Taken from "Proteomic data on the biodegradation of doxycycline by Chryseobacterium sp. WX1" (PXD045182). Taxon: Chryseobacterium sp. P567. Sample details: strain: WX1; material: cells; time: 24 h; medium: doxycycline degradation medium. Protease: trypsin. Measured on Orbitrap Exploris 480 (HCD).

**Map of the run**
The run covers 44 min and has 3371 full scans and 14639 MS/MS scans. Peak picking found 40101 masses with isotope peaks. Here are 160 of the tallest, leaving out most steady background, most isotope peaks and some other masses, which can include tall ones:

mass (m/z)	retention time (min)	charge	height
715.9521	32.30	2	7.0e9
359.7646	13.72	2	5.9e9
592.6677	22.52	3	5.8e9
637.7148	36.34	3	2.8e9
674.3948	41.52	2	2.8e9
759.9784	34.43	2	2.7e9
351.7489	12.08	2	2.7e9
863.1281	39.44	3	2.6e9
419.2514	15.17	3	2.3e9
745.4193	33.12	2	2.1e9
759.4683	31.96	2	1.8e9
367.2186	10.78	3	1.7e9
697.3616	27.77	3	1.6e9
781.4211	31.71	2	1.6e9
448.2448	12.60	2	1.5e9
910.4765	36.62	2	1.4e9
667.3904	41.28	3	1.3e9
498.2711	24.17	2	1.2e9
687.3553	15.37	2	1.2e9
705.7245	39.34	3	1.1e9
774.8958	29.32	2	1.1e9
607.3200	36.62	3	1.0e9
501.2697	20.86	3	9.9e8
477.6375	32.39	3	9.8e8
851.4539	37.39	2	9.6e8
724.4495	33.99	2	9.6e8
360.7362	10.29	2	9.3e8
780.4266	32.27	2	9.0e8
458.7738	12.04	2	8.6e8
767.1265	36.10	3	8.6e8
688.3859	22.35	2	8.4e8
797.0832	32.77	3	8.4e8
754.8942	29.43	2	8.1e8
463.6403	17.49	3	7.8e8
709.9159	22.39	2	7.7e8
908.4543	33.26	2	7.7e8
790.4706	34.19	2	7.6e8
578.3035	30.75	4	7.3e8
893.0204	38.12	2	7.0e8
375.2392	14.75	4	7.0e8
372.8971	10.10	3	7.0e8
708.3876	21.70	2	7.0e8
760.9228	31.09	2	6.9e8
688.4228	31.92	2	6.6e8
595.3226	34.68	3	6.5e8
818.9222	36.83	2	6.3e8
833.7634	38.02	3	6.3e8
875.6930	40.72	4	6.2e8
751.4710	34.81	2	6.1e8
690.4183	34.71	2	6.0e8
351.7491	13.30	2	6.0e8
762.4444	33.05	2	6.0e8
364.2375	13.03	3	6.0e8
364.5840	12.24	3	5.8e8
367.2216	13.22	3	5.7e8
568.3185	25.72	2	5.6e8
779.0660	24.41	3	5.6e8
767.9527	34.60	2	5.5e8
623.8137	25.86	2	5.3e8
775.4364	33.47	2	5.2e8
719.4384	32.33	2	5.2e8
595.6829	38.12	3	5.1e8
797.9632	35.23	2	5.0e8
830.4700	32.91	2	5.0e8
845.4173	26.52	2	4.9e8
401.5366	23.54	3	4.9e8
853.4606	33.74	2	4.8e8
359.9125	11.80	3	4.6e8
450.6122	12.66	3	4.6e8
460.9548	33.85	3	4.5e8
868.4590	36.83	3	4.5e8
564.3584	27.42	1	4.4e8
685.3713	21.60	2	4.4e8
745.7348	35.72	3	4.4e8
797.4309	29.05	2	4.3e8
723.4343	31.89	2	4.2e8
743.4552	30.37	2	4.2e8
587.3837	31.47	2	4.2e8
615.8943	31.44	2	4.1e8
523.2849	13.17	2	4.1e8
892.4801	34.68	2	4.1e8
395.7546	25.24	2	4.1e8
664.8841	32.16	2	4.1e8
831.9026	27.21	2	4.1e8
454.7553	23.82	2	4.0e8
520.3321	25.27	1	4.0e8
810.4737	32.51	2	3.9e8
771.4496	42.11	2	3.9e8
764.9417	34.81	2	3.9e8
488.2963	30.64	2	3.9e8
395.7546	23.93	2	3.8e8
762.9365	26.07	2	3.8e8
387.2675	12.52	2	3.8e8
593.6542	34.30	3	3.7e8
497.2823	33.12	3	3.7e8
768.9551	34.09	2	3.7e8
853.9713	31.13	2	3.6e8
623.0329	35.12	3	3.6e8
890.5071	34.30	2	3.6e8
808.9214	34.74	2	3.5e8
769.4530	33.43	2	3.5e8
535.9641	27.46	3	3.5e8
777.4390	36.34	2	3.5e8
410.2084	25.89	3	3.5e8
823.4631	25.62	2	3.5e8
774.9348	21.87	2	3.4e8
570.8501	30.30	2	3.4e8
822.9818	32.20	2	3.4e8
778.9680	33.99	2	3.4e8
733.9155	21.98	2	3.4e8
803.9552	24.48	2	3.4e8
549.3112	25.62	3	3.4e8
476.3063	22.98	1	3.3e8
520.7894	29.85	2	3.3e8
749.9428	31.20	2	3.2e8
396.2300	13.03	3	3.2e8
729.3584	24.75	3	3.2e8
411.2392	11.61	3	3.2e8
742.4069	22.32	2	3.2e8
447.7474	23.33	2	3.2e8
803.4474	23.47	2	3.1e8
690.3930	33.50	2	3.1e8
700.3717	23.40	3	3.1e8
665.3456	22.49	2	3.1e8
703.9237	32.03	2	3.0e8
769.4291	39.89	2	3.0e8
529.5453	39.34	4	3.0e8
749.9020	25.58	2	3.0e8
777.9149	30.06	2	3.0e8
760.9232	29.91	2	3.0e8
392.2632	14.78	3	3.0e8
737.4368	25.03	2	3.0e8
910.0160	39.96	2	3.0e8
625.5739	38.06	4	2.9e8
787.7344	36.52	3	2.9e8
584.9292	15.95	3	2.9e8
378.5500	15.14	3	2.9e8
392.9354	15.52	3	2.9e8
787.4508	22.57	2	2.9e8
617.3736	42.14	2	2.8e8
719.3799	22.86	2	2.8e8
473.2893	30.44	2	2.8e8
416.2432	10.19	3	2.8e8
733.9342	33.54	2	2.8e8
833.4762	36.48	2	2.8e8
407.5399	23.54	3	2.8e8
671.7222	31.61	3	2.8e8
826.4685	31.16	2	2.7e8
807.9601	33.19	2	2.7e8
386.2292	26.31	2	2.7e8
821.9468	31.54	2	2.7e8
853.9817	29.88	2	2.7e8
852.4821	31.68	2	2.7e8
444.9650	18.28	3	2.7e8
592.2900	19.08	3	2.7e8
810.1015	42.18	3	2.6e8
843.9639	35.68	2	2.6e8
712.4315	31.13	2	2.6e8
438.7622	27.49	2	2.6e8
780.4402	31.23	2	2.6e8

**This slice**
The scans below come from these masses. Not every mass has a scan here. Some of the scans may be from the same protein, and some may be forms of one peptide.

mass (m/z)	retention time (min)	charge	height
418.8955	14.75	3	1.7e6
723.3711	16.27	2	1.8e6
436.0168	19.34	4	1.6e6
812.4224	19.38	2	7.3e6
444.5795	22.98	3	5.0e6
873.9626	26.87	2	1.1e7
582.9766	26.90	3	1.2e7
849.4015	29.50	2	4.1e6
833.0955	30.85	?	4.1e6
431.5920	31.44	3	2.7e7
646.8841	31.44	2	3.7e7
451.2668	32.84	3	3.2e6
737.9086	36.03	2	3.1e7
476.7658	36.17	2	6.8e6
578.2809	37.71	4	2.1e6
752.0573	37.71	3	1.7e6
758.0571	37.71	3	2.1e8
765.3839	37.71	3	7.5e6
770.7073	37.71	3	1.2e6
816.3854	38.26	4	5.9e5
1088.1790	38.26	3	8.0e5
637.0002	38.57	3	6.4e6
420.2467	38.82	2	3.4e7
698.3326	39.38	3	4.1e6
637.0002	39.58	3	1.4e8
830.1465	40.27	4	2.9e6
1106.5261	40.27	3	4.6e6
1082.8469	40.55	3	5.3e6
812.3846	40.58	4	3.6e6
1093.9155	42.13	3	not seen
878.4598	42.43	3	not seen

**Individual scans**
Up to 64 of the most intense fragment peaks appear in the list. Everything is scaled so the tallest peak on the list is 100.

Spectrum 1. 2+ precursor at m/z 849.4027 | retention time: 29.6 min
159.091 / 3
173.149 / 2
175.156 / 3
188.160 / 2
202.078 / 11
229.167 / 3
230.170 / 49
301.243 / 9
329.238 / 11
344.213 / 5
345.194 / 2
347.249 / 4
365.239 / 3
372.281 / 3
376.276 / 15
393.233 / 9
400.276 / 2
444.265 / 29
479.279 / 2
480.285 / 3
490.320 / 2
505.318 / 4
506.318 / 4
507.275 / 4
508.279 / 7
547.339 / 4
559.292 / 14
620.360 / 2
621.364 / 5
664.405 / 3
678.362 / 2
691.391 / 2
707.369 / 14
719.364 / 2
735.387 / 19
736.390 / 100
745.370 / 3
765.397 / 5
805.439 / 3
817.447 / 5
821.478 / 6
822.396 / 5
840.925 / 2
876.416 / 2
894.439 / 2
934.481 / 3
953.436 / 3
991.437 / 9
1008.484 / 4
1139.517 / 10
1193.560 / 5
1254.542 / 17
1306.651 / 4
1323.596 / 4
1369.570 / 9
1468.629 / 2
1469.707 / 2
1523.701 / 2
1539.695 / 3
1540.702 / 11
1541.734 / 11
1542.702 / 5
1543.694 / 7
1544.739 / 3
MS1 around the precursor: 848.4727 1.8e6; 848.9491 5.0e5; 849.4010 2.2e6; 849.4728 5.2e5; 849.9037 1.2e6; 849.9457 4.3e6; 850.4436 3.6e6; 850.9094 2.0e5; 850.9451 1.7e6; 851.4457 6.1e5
Best match: (tmt)-VN(deam)DWMDC(cam)GNK(tmt) - 99%
Matched peaks: 230.17 = whole tag, 444.27 = b2, 1254.54 = y8, 376.28 = y1, 707.37 = y4, 559.29 = b3, 329.24 = b1, 1139.52 = y7, 1369.57 = y9, 301.24 = a1, 991.44 = b6, 822.40 = y5, 547.34 = y3, 953.44 = y6, 745.37 = b4, 159.09 = W immonium, 490.32 = y2, 876.42 = b5

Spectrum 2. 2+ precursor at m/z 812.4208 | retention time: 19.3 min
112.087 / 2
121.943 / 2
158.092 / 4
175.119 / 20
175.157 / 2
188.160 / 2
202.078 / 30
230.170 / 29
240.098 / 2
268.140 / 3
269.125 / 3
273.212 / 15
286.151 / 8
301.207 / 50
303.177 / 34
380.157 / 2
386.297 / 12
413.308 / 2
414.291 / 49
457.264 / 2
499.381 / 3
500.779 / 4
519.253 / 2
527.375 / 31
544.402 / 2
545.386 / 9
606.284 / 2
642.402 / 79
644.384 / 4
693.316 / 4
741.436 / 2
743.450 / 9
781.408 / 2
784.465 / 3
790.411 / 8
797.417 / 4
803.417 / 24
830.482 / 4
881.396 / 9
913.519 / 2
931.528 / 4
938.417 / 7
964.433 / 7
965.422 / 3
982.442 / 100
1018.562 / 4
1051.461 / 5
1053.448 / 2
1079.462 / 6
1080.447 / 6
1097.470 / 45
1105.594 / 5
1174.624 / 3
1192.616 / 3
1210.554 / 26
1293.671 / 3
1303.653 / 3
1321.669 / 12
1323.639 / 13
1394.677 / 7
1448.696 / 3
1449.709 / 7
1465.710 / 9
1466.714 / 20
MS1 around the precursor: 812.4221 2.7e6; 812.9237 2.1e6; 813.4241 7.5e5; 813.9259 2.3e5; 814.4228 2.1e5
Best match: (tmt)-AILN(deam)TSTSSSEQR - 99%
Matched peaks: 982.44 = y9, 642.40 = b4, 301.21 = b1, 414.29 = b2, 1097.47 = y10, 303.18 = y2, 527.38 = b3, 230.17 = whole tag, 1210.55 = y11, 803.42 = precursor-18(2+), 175.12 = y1, 273.21 = a1, 1323.64 = y12, 386.30 = a2, 1321.67 = b11, 743.45 = b5, 881.40 = y8, 286.15 = y2-17, 964.43 = y9-18, 1080.45 = y10-17, 1079.46 = y10-18, 1105.59 = b9, 830.48 = b6, 158.09 = y1-17, 931.53 = b7, 693.32 = y6, 1018.56 = b8, 499.38 = a3, 965.42 = y9-17, 1293.67 = a11, 1174.62 = b10-18, 1303.65 = b11-18, 1192.62 = b10, 606.28 = y5, 112.09 = R-17 immonium, 519.25 = y4, 913.52 = b7-18

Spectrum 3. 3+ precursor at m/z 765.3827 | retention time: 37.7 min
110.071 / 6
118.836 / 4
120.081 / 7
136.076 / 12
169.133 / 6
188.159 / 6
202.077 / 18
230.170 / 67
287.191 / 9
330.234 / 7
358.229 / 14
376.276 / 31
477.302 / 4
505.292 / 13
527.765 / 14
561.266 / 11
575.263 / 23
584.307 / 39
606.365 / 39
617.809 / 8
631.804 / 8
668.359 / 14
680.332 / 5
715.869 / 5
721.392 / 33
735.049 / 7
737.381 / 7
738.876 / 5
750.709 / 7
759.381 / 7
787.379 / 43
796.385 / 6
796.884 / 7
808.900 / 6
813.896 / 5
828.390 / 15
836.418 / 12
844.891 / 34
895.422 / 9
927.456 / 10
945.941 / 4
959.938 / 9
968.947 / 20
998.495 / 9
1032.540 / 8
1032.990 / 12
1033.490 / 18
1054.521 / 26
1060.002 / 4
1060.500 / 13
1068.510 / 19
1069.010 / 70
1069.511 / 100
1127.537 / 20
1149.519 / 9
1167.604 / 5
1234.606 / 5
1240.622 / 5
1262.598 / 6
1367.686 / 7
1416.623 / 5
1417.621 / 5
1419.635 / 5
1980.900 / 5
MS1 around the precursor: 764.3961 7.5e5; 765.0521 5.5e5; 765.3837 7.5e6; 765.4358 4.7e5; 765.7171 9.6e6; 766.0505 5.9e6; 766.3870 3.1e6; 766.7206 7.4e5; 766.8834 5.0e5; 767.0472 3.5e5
Best match: unidentified

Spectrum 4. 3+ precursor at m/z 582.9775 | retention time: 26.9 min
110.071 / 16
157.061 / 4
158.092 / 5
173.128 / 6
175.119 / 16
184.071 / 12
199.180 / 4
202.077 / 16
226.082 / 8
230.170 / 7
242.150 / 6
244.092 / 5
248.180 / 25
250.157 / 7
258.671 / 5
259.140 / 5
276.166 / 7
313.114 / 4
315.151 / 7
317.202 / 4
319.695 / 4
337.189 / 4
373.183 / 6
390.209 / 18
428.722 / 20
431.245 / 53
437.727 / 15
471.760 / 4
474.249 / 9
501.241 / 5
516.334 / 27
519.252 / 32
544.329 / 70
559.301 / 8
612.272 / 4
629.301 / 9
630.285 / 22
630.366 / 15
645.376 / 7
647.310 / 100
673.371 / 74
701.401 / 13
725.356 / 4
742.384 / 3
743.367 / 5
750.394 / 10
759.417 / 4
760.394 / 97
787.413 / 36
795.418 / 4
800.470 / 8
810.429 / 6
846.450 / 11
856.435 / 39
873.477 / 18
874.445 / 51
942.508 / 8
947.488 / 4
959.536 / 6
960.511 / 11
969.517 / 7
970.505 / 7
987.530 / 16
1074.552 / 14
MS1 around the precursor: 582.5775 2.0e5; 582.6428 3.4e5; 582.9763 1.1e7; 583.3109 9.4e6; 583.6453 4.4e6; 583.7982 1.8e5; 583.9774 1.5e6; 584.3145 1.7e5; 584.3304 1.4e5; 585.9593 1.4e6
Best match: (tmt)-SNIENSLIQENTR - 99%
Matched peaks: 647.31 = y5, 760.39 = y6, 673.37 = b4, 544.33 = b3, 431.25 = b2, 874.45 = b6, 856.44 = b6-18, 787.41 = b5, 519.25 = y4, 516.33 = a3, 630.29 = y5-17, 873.48 = y7, 390.21 = y3, 987.53 = b7, 175.12 = y1, 1074.55 = y9, 846.45 = a6, 960.51 = y8, 629.30 = y5-18, 942.51 = y8-18, 226.08 = int. EN-18, 230.17 = whole tag, 970.51 = b7-17, 645.38 = a4, 276.17 = y2, 969.52 = b7-18, 315.15 = y5-18(2+), 373.18 = y3-17, 242.15 = int. IQ, 959.54 = a7, 259.14 = y2-17, 501.24 = y4-18, 743.37 = y6-17, 244.09 = int. EN, 158.09 = y1-17, 759.42 = a5, 317.20 = b1, 742.38 = y6-18

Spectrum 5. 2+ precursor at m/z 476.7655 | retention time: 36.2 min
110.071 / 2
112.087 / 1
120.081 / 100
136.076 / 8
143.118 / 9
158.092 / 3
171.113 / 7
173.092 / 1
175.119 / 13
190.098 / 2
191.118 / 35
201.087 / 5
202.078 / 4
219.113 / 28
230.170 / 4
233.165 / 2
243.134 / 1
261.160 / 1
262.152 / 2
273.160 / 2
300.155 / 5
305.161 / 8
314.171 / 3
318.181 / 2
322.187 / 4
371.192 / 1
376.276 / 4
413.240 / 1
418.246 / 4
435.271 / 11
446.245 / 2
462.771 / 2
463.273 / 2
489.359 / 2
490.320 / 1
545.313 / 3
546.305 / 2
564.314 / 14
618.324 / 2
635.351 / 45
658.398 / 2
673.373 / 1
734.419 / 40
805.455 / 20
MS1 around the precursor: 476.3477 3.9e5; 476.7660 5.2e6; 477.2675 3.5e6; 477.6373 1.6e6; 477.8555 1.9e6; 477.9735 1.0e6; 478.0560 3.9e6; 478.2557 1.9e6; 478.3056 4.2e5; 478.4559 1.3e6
Best match: FAVAELFR - 99%
Matched peaks: 120.08 = F immonium, 635.35 = y5, 734.42 = y6, 191.12 = a2, 219.11 = b2, 805.46 = y7, 564.31 = y4, 175.12 = y1, 435.27 = y3, 143.12 = int. AV-28, 305.16 = y2-17, 171.11 = int. AV, 300.16 = int. VAE, 201.09 = int. AE, 418.25 = y3-17, 322.19 = y2, 314.17 = int. AEL, 158.09 = y1-17, 318.18 = b3, 233.17 = int. LF-28, 618.32 = y5-17, 546.31 = y4-18, 261.16 = int. LF, 371.19 = int. AVAE, 243.13 = int. EL, 413.24 = int. VAEL, 112.09 = R-17 immonium, 173.09 = int. AE-28

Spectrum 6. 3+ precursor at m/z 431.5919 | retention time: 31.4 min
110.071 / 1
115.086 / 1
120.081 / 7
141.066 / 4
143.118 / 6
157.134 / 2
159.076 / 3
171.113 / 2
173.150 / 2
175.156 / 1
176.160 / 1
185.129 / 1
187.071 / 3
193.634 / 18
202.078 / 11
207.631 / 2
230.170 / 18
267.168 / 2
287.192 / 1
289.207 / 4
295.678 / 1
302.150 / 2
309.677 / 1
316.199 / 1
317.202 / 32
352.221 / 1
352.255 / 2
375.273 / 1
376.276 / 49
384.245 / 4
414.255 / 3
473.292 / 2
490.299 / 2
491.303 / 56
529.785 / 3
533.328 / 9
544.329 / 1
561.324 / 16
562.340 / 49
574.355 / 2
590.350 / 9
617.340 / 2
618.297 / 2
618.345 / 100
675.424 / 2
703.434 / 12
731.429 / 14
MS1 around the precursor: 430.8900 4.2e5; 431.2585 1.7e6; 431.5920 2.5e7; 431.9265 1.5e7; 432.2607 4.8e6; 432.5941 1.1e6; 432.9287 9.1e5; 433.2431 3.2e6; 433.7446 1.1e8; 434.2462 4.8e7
Best match: (tmt)-SPFGLADK(tmt) - 98%
Matched peaks: 618.35 = b4, 491.30 = y2, 562.34 = y3, 376.28 = y1, 317.20 = b1, 230.17 = whole tag, 561.32 = b3, 731.43 = b5, 703.43 = a5, 590.35 = a4, 533.33 = a3, 120.08 = F immonium, 143.12 = int. GL-28, 289.21 = a1, 414.26 = b2, 159.08 = int. AD-28, 187.07 = int. AD, 171.11 = int. GL, 157.13 = int. LA-28, 302.15 = int. PFG, 473.29 = y2-18, 675.42 = y4, 544.33 = y3-18, 185.13 = int. LA

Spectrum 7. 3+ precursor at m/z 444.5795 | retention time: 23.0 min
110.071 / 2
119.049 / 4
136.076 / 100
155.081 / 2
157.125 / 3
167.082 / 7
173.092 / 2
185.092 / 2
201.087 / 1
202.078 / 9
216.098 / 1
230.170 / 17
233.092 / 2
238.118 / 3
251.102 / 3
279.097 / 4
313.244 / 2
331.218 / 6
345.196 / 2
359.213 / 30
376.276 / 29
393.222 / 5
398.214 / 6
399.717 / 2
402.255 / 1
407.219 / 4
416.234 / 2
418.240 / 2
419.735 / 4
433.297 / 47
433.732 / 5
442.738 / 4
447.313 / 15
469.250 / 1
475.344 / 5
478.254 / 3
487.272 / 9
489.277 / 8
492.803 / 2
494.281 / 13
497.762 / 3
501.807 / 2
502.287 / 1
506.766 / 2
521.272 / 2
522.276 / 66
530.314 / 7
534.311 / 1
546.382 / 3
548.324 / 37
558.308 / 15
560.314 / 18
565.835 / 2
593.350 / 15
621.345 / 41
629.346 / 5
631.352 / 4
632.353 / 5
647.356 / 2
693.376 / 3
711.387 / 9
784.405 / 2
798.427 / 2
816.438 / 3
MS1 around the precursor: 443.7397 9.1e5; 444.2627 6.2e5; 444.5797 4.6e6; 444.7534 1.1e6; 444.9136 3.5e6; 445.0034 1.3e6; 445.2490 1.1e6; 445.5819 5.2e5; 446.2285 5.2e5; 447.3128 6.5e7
Best match: (tmt)-EYVYDGK(tmt) - 90%
Matched peaks: 136.08 = Y immonium, 522.28 = b2, 433.30 = y2, 621.35 = b3, 548.32 = y3, 359.21 = b1, 376.28 = y1, 230.17 = whole tag, 593.35 = a3, 494.28 = a2, 711.39 = y4, 530.31 = y3-18, 331.22 = a1, 279.10 = int. YD, 251.10 = int. YD-28, 478.25 = y6-18(2+), 693.38 = y4-18, 784.41 = b4

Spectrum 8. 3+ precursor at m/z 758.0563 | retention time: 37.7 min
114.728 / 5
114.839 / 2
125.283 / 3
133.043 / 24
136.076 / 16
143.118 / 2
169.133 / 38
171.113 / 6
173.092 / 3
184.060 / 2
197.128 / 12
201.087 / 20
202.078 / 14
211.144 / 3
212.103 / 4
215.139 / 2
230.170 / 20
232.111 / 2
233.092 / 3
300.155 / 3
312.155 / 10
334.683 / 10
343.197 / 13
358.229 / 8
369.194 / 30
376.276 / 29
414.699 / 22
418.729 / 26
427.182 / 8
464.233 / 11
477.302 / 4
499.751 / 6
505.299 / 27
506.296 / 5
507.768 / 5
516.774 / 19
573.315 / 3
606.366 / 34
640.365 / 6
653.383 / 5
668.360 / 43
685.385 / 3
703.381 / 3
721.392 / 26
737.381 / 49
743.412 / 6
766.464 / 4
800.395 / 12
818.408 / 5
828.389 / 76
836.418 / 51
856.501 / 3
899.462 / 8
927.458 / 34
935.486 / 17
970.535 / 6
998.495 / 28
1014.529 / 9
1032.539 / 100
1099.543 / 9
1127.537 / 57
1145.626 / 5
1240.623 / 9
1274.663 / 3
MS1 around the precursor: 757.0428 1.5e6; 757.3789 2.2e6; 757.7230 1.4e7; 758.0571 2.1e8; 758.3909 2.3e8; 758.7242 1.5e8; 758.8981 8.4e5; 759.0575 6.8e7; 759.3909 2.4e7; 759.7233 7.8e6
Best match: (tmt)-GAFYC(cam)VAELPVDDTEK(tmt) - 99%
Matched peaks: 1032.54 = y7, 828.39 = b5, 1127.54 = b8, 836.42 = y5, 668.36 = b4, 169.13 = int. PV-28, 927.46 = b6, 606.37 = y3, 376.28 = y1, 998.50 = b7, 505.30 = b3, 721.39 = y4, 133.04 = C(cam) immonium, 201.09 = int. AE, 230.17 = whole tag, 516.77 = y7(2+), 935.49 = y6, 136.08 = Y immonium, 197.13 = int. PV, 800.40 = a5, 312.16 = int. PVD, 1099.54 = a8, 1240.62 = b9, 1014.53 = y7-18, 899.46 = a6, 427.18 = int. PVDD, 358.23 = b2, 171.11 = int. VA, 640.37 = a4, 1145.63 = y8, 818.41 = y5-18, 507.77 = y7-18(2+), 477.30 = a3, 300.16 = int. VAE, 703.38 = y4-18, 173.09 = int. AE-28, 1274.66 = y9, 573.32 = y8(2+), 211.14 = int. LP, 143.12 = int. VA-28

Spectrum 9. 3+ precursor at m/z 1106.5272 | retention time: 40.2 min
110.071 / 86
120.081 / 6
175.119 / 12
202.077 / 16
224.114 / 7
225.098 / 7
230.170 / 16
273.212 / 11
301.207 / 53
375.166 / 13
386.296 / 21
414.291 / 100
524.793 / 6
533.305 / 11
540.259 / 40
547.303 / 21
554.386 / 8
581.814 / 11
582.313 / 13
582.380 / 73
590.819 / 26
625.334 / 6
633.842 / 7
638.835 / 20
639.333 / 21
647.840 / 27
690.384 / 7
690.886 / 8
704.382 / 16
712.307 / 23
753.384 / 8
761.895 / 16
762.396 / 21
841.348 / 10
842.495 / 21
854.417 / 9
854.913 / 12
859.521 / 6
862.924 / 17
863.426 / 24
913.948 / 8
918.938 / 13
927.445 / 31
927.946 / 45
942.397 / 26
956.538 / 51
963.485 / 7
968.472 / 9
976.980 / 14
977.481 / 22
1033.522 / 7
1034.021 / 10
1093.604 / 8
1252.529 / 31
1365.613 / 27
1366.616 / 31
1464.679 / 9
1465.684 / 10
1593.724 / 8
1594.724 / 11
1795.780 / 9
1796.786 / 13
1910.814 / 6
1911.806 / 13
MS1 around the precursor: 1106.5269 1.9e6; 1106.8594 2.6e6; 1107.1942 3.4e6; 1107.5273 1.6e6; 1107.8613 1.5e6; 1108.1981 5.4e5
Best match: (tmt)-AIPAPYNHSNIDSDEVLFYTEGDFMSR - 99%
Matched peaks: 414.29 = b2, 110.07 = H immonium, 582.38 = b4, 301.21 = b1, 956.54 = b7, 927.95 = b15(2+) iso1, 540.26 = y4, 1252.53 = y10, 1366.62 = y11 iso1, 927.45 = b15(2+), 647.84 = b10(2+), 1365.61 = y11, 942.40 = y8, 590.82 = b9(2+), 863.43 = b14(2+) iso1, 712.31 = y6, 977.48 = b16(2+) iso1, 762.40 = b12(2+) iso1, 386.30 = a2, 639.33 = b10-18(2+) iso1, 547.30 = b8(2+), 842.50 = b6, 638.84 = b10-18(2+), 862.92 = b14(2+), 704.38 = b11(2+), 761.90 = b12(2+), 230.17 = whole tag, 976.98 = b16(2+), 1796.79 = y15 iso1, 375.17 = int. PYN, 1911.81 = y16 iso1, 918.94 = b15-17(2+), 582.31 = b9-18(2+) iso1, 175.12 = y1, 854.91 = b14-17(2+) iso1, 273.21 = a1, 1594.72 = y13 iso1, 581.81 = b9-18(2+), 1465.68 = y12 iso1, 841.35 = y7, 1034.02 = b17(2+) iso1, 968.47 = b16-17(2+), 1795.78 = y15, 1464.68 = y12, 854.42 = b14-17(2+), 554.39 = a4, 1593.72 = y13, 753.38 = b12-17(2+), 1093.60 = b8, 225.10 = int. HS, 1033.52 = b17(2+), 120.08 = F immonium, 1910.81 = y16

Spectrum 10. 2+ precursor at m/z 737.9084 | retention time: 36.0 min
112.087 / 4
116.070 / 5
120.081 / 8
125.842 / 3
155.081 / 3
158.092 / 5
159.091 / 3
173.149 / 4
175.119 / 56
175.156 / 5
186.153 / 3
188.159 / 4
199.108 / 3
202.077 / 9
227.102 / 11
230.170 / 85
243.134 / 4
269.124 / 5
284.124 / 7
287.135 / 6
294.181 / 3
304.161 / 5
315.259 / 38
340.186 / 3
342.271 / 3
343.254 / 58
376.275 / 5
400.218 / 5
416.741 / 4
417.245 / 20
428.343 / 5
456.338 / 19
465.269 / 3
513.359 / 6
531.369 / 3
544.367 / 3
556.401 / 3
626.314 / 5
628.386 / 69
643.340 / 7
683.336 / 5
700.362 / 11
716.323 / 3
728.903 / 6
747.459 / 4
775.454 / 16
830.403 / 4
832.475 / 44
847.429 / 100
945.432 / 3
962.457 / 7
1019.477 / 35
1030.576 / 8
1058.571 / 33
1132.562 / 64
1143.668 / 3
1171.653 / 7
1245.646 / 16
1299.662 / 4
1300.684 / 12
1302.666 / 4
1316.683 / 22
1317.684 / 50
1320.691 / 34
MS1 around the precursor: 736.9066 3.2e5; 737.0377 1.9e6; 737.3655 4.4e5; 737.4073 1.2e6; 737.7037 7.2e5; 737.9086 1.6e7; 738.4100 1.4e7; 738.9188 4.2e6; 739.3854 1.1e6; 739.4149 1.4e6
Best match: (tmt)-IIGDFGPEIER - 99%
Matched peaks: 847.43 = y7, 230.17 = whole tag, 628.39 = b4, 1132.56 = y10, 343.25 = b1, 175.12 = y1, 832.48 = b6, 315.26 = a1, 1019.48 = y9, 1058.57 = b8, 417.25 = y3, 456.34 = b2, 775.45 = b5, 227.10 = int. PE, 700.36 = y6, 1030.58 = a8, 120.08 = F immonium, 1171.65 = b9, 643.34 = y5, 962.46 = y8, 284.12 = int. GPE, 728.90 = precursor-18(2+), 513.36 = b3, 287.14 = y2-17, 158.09 = y1-17, 304.16 = y2, 626.31 = y5-17, 683.34 = y6-17, 428.34 = a2, 400.22 = y3-17, 747.46 = a5, 243.13 = int. EI, 830.40 = y7-17, 112.09 = R-17 immonium, 340.19 = int. PEI, 199.11 = int. PE-28, 945.43 = y8-17, 155.08 = int. GP

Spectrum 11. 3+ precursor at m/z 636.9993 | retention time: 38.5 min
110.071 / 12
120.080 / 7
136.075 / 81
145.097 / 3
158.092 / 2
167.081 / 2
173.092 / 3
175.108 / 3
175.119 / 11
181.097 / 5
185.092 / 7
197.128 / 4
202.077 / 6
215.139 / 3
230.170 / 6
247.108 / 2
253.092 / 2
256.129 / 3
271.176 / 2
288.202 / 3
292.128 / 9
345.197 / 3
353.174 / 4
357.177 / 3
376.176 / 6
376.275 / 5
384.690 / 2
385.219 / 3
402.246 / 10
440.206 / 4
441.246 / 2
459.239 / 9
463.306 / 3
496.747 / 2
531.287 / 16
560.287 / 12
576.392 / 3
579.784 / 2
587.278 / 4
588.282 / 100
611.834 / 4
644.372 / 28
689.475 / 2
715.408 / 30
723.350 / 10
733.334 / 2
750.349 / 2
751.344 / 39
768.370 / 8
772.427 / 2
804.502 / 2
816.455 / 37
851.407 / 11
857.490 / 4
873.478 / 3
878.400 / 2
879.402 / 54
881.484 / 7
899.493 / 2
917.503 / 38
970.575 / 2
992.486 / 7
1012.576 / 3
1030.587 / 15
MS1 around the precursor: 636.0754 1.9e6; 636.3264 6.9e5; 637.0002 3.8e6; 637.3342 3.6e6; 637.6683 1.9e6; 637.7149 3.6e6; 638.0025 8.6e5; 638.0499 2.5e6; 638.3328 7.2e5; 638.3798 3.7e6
Best match: (tmt)-N(deam)GGEYQLTTALENLR - 99%
Matched peaks: 588.28 = b4, 136.08 = Y immonium, 879.40 = b6, 751.34 = b5, 917.50 = y8, 816.46 = y7, 715.41 = y6, 644.37 = y5, 531.29 = y4, 1030.59 = y9, 560.29 = a4, 175.12 = y1, 851.41 = a6, 402.25 = y3, 723.35 = a5, 459.24 = b3, 292.13 = int. YQ, 992.49 = b7, 230.17 = whole tag, 197.13 = int. LT-18, 1012.58 = y9-18, 215.14 = int. LT, 385.22 = y3-17, 288.20 = y2, 173.09 = int. TA, 345.20 = b1, 357.18 = int. LEN, 145.10 = int. TA-28, 733.33 = b5-18, 899.49 = y8-18, 158.09 = y1-17, 271.18 = y2-17

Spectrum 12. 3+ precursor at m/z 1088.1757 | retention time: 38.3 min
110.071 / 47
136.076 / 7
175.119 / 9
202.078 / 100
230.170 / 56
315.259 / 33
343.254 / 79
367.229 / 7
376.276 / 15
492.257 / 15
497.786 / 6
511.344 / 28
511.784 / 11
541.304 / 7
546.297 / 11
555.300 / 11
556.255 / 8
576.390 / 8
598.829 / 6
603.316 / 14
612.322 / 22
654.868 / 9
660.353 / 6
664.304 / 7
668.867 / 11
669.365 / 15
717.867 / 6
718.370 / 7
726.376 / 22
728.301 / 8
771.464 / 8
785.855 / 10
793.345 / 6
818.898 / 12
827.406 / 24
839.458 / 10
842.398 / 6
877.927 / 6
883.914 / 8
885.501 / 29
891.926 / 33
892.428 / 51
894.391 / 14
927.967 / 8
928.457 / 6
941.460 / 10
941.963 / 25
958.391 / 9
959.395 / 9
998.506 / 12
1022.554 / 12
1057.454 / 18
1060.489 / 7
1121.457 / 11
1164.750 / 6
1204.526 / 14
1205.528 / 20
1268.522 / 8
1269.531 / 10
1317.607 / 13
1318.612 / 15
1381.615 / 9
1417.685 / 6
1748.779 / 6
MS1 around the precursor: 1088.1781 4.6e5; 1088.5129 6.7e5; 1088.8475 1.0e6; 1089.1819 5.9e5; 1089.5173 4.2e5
Best match: (tmt)-IPAPYNHSNIDSDEVLFYTEGDFM(ox)SR - 99%
Matched peaks: 343.25 = b1, 230.17 = whole tag, 892.43 = b14(2+) iso1, 110.07 = H immonium, 891.93 = b14(2+), 315.26 = a1, 885.50 = b6, 511.34 = b3, 827.41 = b13(2+), 726.38 = b11(2+), 612.32 = b9(2+), 1205.53 = y10-64 iso1, 1057.45 = y9-64, 669.37 = b10(2+) iso1, 1318.61 = y11-64 iso1, 492.26 = y4-64, 1204.53 = y10-64, 894.39 = y8-64, 603.32 = b9-18(2+), 1317.61 = y11-64, 1022.55 = b7, 818.90 = b13-17(2+), 555.30 = b8(2+), 668.87 = b10(2+), 511.78 = b7(2+), 1121.46 = y9, 546.30 = b8-18(2+), 941.46 = b15(2+), 1269.53 = y10 iso1, 1381.62 = y11, 175.12 = y1, 959.40 = y8 iso1, 958.39 = y8, 771.46 = b5, 728.30 = y6, 556.26 = y4, 1268.52 = y10, 136.08 = Y immonium, 718.37 = b11-17(2+) iso1, 664.30 = y6-64, 660.35 = b10-17(2+), 717.87 = b11-17(2+), 793.35 = y7-64

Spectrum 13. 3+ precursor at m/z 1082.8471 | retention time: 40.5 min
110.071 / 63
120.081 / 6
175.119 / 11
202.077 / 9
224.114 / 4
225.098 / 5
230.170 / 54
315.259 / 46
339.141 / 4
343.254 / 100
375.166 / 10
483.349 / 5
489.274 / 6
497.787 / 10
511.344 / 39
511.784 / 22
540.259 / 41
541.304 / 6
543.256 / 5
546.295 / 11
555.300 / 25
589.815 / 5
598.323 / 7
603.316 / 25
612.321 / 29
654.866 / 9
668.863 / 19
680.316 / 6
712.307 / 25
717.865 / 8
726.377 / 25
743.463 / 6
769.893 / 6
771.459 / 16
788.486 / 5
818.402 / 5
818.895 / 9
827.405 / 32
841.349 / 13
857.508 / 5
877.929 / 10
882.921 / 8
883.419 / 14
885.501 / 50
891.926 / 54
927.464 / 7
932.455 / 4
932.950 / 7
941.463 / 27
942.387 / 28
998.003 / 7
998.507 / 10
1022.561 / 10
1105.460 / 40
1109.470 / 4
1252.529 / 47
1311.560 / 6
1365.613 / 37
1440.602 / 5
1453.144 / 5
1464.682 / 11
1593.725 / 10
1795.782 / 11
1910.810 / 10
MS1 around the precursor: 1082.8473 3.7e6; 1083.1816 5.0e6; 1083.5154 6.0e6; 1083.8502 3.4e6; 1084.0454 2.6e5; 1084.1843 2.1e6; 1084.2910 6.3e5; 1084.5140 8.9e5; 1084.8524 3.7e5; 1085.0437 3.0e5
Against scan 12, the neutral mass is about 15.99 Da lighter. The peaks in common include that scan's b8(2+), b9(2+), b10(2+), b11(2+), b13(2+), b14(2+), b15(2+) and y1. Moved by the same mass: scan 12's y4 to 540.26, y6 to 712.31, y9 to 1105.46, y10 to 1252.53, y11 to 1365.61.
Best match: (tmt)-IPAPYNHSNIDSDEVLFYTEGDFMSR - 99%
Matched peaks: 343.25 = b1, 110.07 = H immonium, 891.93 = b14(2+), 230.17 = whole tag, 885.50 = b6, 1252.53 = y10, 315.26 = a1, 540.26 = y4, 1105.46 = y9, 511.34 = b3, 1365.61 = y11, 827.41 = b13(2+), 612.32 = b9(2+), 941.46 = b15(2+), 726.38 = b11(2+), 555.30 = b8(2+), 712.31 = y6, 603.32 = b9-18(2+), 511.78 = b7(2+), 668.86 = b10(2+), 771.46 = b5, 883.42 = b14-17(2+), 841.35 = y7, 1464.68 = y12, 546.30 = b8-18(2+), 175.12 = y1, 1795.78 = y15, 1593.73 = y13, 1022.56 = b7, 1910.81 = y16, 998.51 = b16(2+) iso1, 375.17 = int. PYN, 818.90 = b13-17(2+), 717.87 = b11-17(2+), 882.92 = b14-18(2+), 998.00 = b16(2+), 932.95 = b15-17(2+), 120.08 = F immonium, 743.46 = a5, 769.89 = b12(2+), 1311.56 = y22-17(2+), 489.27 = int. EVLF, 680.32 = int. PAPYNH, 857.51 = a6, 818.40 = b13-18(2+), 543.26 = int. PAPYN, 483.35 = a3, 225.10 = int. HS, 932.46 = b15-18(2+), 339.14 = int. NHS

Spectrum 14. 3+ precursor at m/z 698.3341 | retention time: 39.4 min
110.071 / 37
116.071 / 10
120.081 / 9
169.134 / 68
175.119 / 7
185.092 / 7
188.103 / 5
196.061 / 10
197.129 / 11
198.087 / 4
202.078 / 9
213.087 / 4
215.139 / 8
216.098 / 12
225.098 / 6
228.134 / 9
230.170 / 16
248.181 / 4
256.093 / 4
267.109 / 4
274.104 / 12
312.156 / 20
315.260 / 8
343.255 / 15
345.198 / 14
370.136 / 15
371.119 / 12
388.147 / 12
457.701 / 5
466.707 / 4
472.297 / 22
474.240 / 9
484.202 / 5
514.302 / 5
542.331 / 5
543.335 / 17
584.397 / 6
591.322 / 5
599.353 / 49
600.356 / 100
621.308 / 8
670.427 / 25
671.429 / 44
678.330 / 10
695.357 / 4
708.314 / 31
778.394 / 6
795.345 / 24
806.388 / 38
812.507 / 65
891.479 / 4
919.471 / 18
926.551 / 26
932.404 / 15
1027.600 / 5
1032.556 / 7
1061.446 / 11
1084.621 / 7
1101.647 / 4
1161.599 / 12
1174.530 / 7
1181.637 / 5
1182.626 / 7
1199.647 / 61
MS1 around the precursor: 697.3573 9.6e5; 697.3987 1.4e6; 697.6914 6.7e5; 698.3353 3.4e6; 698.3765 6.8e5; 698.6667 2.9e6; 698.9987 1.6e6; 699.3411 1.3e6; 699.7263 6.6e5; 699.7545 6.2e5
Best match: (tmt)-N(deam)EFGQLLEHSPFC(cam)ER - 99%
Matched peaks: 806.39 = b5, 110.07 = H immonium, 708.31 = y5, 795.35 = y6, 919.47 = b6, 230.17 = whole tag, 932.40 = y7, 345.20 = b1, 1161.60 = b8, 1061.45 = y8, 678.33 = b4, 120.08 = F immonium, 474.24 = b2, 621.31 = b3, 1032.56 = b7, 175.12 = y1, 1174.53 = y9, 778.39 = a5, 457.70 = y7-18(2+), 891.48 = a6, 466.71 = y7(2+)

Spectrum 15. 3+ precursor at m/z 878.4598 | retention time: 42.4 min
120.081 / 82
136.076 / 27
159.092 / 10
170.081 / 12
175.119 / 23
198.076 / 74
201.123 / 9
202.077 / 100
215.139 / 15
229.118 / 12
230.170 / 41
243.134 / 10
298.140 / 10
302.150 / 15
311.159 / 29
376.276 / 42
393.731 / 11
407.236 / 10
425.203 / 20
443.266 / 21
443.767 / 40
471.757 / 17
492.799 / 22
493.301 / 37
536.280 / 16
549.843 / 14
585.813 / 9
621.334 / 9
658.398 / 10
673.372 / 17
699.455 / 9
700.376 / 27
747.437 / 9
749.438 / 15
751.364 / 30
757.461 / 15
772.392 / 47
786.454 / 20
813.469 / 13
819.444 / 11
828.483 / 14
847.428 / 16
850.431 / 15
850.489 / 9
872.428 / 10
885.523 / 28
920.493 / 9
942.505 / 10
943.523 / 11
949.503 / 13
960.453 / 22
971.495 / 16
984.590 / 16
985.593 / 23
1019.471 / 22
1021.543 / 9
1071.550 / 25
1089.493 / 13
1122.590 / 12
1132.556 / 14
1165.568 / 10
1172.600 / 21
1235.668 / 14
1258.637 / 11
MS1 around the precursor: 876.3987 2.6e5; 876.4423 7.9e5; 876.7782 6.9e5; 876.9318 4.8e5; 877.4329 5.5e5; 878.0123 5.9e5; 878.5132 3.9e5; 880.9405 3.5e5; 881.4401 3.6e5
Compared with scan 10, the neutral mass is about 1158.56 Da heavier. Shared peaks include that scan's y1, y7, y9 and y10.
Best match: (tmt)-VAGENIEEVAFIIGDFGPEIER - 90%
Matched peaks: 120.08 = F immonium, 230.17 = whole tag, 700.38 = b5, 1071.55 = b8, 175.12 = y1, 1019.47 = y9, 847.43 = y7, 1132.56 = y10, 813.47 = b6, 942.51 = b7

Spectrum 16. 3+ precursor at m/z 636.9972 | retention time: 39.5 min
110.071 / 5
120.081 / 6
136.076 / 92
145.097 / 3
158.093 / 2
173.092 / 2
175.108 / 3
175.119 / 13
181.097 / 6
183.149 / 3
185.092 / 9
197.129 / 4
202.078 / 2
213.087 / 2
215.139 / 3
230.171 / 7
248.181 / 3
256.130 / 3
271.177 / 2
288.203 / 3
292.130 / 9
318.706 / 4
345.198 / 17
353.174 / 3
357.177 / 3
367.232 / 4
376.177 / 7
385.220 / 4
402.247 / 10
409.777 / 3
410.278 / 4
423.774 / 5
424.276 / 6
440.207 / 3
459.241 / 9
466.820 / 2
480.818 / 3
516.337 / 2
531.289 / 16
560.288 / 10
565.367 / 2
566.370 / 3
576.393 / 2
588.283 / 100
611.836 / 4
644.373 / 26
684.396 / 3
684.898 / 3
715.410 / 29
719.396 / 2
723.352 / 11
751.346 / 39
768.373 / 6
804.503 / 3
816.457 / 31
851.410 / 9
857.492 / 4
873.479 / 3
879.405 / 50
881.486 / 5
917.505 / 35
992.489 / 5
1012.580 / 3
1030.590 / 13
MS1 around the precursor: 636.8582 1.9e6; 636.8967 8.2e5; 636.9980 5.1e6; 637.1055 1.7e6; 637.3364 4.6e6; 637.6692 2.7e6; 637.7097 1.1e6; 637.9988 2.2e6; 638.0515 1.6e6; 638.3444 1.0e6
The same precursor as scan 11. Recurring here: that scan's y2, y3, y4, y5, y6, y7, y8 and y9.
Best match: (tmt)-N(deam)GGEYQLTTALENLR - 99%
Matched peaks: 588.28 = b4, 136.08 = Y immonium, 879.41 = b6, 751.35 = b5, 917.51 = y8, 816.46 = y7, 715.41 = y6, 644.37 = y5, 345.20 = b1, 531.29 = y4, 1030.59 = y9, 175.12 = y1, 723.35 = a5, 560.29 = a4, 402.25 = y3, 851.41 = a6, 292.13 = int. YQ, 459.24 = b3, 230.17 = whole tag, 992.49 = b7, 197.13 = int. LT-18, 385.22 = y3-17, 215.14 = int. LT, 1012.58 = y9-18, 145.10 = int. TA-28, 288.20 = y2, 357.18 = int. LEN, 173.09 = int. TA, 158.09 = y1-17, 271.18 = y2-17

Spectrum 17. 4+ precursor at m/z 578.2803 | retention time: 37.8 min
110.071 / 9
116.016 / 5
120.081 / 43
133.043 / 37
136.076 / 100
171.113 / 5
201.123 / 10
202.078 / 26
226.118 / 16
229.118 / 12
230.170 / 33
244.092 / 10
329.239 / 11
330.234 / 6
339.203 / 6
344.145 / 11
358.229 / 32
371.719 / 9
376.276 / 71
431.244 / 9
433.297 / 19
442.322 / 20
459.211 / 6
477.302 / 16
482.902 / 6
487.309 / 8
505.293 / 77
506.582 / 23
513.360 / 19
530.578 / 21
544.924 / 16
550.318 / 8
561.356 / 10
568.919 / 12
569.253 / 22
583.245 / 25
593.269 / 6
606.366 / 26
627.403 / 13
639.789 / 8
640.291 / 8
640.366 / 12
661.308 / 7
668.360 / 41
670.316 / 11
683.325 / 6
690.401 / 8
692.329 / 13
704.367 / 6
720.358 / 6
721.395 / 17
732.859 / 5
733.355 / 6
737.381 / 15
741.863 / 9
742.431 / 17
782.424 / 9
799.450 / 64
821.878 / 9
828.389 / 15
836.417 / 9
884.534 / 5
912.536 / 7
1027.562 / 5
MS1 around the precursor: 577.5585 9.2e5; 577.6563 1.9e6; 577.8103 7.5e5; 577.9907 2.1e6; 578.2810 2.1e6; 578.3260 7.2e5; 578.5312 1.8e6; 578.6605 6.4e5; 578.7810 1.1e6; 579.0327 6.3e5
Against scan 8, the neutral mass is about 37.95 Da heavier. Shared peaks include scan 8's b2, b3, b4, b5, y1, y3, y4 and y5.
Best match: (tmt)-GAFYC(cam)VAELPVDDTEK(tmt) with a calcium ion in place of two protons (+37.947 Da) (unlocalised) - 90%
Matched peaks: 136.08 = Y immonium, 505.29 = b3, 376.28 = y1, 120.08 = F immonium, 668.36 = b4, 133.04 = C(cam) immonium, 230.17 = whole tag, 358.23 = b2, 606.37 = y3, 721.40 = y4, 477.30 = a3, 828.39 = b5, 692.33 = y10(2+), 640.37 = a4, 821.88 = y12(2+), 741.86 = y11(2+), 836.42 = y5, 487.31 = y2-18, 330.23 = a2, 733.36 = y11-17(2+), 704.37 = y4-17, 683.33 = y10-18(2+), 171.11 = int. VA, 732.86 = y11-18(2+)

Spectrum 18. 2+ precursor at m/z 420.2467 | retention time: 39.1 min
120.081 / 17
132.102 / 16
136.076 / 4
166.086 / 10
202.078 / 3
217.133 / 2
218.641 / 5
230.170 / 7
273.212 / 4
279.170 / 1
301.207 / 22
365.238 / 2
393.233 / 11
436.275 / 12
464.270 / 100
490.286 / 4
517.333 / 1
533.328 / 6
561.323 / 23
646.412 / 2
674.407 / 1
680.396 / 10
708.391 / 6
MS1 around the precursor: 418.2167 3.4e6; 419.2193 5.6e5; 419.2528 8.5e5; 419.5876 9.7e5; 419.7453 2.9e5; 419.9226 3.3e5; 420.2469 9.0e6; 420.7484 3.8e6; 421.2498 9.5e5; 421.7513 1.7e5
Best match: none found

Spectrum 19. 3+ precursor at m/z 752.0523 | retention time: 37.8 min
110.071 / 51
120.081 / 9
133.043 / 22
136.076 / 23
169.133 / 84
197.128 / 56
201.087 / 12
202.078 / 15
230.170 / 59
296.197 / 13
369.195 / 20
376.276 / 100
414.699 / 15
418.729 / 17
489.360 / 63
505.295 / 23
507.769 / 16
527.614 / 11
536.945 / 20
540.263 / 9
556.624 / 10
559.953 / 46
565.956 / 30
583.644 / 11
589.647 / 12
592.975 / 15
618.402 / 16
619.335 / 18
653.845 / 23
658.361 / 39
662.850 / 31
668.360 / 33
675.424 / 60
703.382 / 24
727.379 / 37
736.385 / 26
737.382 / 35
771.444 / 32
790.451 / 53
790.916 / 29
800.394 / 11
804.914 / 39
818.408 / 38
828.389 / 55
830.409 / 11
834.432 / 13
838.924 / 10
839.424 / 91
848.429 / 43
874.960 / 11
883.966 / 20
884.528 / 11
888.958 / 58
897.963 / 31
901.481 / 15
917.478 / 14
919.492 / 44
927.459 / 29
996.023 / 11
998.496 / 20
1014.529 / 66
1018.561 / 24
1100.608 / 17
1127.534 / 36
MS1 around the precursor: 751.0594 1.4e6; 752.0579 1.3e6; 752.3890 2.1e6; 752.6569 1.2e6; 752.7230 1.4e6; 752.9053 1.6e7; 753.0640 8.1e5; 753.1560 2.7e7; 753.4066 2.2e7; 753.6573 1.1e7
Compared with scan 8, the neutral mass is about 18.01 Da lighter. Shared peaks include that scan's b3, b4, b5, b6, b7, b8 and y1. Shifted by that mass, divided by the ion's charge: that scan's y4 to 703.38, y5 to 818.41, y6 to 917.48, y7 to 1014.53, y7(2+) to 507.77.
Best match: (tmt)-GAFYC(cam)VAELPVDDT(-h2o)EK(tmt) - 50%; (tmt)-GAFYC(cam)VAELPVDD(-h2o)TEK(tmt) - 20%; (tmt)-GAFYC(cam)VAELPVDDTE(-h2o)K(tmt) - 15%
The site of the modification is ambiguous.
Matched peaks for the leading candidate: 376.28 = y1, 1014.53 = y7, 230.17 = whole tag, 828.39 = b5, 818.41 = y5, 1127.53 = b8, 668.36 = b4, 927.46 = b6, 703.38 = y4, 136.08 = Y immonium, 505.30 = b3, 133.04 = C(cam) immonium, 998.50 = b7, 507.77 = y7(2+), 917.48 = y6, 800.39 = y5-18, 120.08 = F immonium

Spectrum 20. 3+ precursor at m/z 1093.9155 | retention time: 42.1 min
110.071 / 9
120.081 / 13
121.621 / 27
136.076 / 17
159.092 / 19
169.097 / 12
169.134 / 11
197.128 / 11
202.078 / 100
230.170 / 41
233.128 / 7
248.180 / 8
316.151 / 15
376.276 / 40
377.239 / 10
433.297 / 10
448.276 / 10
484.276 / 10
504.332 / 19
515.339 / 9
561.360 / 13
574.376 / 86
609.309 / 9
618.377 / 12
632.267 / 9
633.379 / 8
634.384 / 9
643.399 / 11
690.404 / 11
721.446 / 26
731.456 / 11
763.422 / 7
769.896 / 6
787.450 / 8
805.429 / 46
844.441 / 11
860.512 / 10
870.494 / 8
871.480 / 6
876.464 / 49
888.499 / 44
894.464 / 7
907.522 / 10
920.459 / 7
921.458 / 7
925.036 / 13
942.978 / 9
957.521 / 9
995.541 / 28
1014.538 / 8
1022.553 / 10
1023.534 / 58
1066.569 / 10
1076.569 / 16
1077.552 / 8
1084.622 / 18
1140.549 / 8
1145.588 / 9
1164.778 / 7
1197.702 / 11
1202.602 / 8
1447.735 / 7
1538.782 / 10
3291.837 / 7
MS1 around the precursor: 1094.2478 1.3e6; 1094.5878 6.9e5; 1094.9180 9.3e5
Best match: (tmt)-TALQSGTPVLSTLNEPYGAQDWFPTK(tmt) - 90%
Matched peaks: 574.38 = y3, 888.50 = b7, 230.17 = whole tag, 376.28 = y1, 721.45 = y4, 159.09 = W immonium, 1084.62 = b9, 136.08 = Y immonium, 120.08 = F immonium, 643.40 = b4, 1197.70 = b10, 1022.55 = y6, 907.52 = y5, 1538.78 = y11, 515.34 = b3, 632.27 = int. PYGAQD, 870.49 = b7-18, 787.45 = b6, 871.48 = b7-17, 769.90 = y11(2+)

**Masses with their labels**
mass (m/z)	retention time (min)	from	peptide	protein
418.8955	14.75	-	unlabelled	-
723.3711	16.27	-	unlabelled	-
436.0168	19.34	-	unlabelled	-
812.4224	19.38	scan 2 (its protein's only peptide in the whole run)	(tmt)-AILN(deam)TSTSSSEQR	T9SS C-terminal target domain-containing protein (A0A411DTV6) (rests on one peptide)
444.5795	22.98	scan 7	(tmt)-EYVYDGK(tmt)	Pyridoxal phosphate-dependent aminotransferase (A0AAD0YW12)
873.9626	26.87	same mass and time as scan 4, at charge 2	(tmt)-SNIENSLIQENTR	Nucleotidyltransferase (A0A411DSG1)
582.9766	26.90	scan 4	(tmt)-SNIENSLIQENTR	Nucleotidyltransferase (A0A411DSG1)
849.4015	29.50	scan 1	(tmt)-VN(deam)DWMDC(cam)GNK(tmt)	Nucleotidyltransferase (A0A411DSG1)
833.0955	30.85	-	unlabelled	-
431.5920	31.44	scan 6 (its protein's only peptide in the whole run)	(tmt)-SPFGLADK(tmt)	Uncharacterized protein (A0AAD0YU23) (rests on one peptide)
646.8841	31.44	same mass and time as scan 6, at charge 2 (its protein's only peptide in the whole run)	(tmt)-SPFGLADK(tmt)	Uncharacterized protein (A0AAD0YU23) (rests on one peptide)
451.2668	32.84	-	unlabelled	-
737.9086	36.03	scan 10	(tmt)-IIGDFGPEIER	Nucleotidyltransferase (A0A411DSG1)
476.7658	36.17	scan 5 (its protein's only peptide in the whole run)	FAVAELFR	rplQ (rests on one peptide)
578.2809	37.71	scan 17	(tmt)-GAFYC(cam)VAELPVDDTEK(tmt) with a calcium ion in place of two protons (+37.947 Da) (unlocalised)	Pyridoxal phosphate-dependent aminotransferase (A0AAD0YW12)
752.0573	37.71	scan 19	(tmt)-GAFYC(cam)VAELPVDDT(-h2o)EK(tmt) (site uncertain)	Pyridoxal phosphate-dependent aminotransferase (A0AAD0YW12)
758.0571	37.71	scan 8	(tmt)-GAFYC(cam)VAELPVDDTEK(tmt)	Pyridoxal phosphate-dependent aminotransferase (A0AAD0YW12)
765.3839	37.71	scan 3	unlabelled	-
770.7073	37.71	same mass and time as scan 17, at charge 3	(tmt)-GAFYC(cam)VAELPVDDTEK(tmt) with a calcium ion in place of two protons (+37.947 Da) (unlocalised)	Pyridoxal phosphate-dependent aminotransferase (A0AAD0YW12)
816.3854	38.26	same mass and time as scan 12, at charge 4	(tmt)-IPAPYNHSNIDSDEVLFYTEGDFM(ox)SR	Homogentisate 1,2-dioxygenase (A0A0N0ZU84)
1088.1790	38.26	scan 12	(tmt)-IPAPYNHSNIDSDEVLFYTEGDFM(ox)SR	Homogentisate 1,2-dioxygenase (A0A0N0ZU84)
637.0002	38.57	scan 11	(tmt)-N(deam)GGEYQLTTALENLR	Nucleotidyltransferase (A0A411DSG1)
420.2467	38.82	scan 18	unlabelled	-
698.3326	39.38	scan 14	(tmt)-N(deam)EFGQLLEHSPFC(cam)ER	Homogentisate 1,2-dioxygenase (A0A0N0ZU84)
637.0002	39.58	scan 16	(tmt)-N(deam)GGEYQLTTALENLR	Nucleotidyltransferase (A0A411DSG1)
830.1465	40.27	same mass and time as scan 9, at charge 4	(tmt)-AIPAPYNHSNIDSDEVLFYTEGDFMSR	Homogentisate 1,2-dioxygenase (A0A0N0ZU84)
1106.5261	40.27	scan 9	(tmt)-AIPAPYNHSNIDSDEVLFYTEGDFMSR	Homogentisate 1,2-dioxygenase (A0A0N0ZU84)
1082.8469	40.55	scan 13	(tmt)-IPAPYNHSNIDSDEVLFYTEGDFMSR	Homogentisate 1,2-dioxygenase (A0A0N0ZU84)
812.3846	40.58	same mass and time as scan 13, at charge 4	(tmt)-IPAPYNHSNIDSDEVLFYTEGDFMSR	Homogentisate 1,2-dioxygenase (A0A0N0ZU84)
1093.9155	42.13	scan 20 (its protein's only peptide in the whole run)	(tmt)-TALQSGTPVLSTLNEPYGAQDWFPTK(tmt)	Aminopeptidase N (A0A411DLV7) (rests on one peptide)
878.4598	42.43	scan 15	(tmt)-VAGENIEEVAFIIGDFGPEIER	Nucleotidyltransferase (A0A411DSG1)

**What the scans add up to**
- Scans 1, 4, 10, 11, 15 and 16: 5 peptides of Nucleotidyltransferase (EU348_19880, A0A411DSG1, Chryseobacterium indologenes). These scans cover residues 44-65, 191-205, 216-225 and 289-301 of its 338 residues.
- Scans 7, 8, 17 and 19: 2 peptides of Pyridoxal phosphate-dependent aminotransferase (EG352_11195, A0AAD0YW12, Chryseobacterium indologenes). These scans cover residues 208-214 and 320-335 of its 401 residues.
- Scans 9, 12, 13 and 14: 3 peptides of Homogentisate 1,2-dioxygenase (AOB46_15965, A0A0N0ZU84, Chryseobacterium indologenes). These scans cover residues 183-197 and 291-317 of its 395 residues.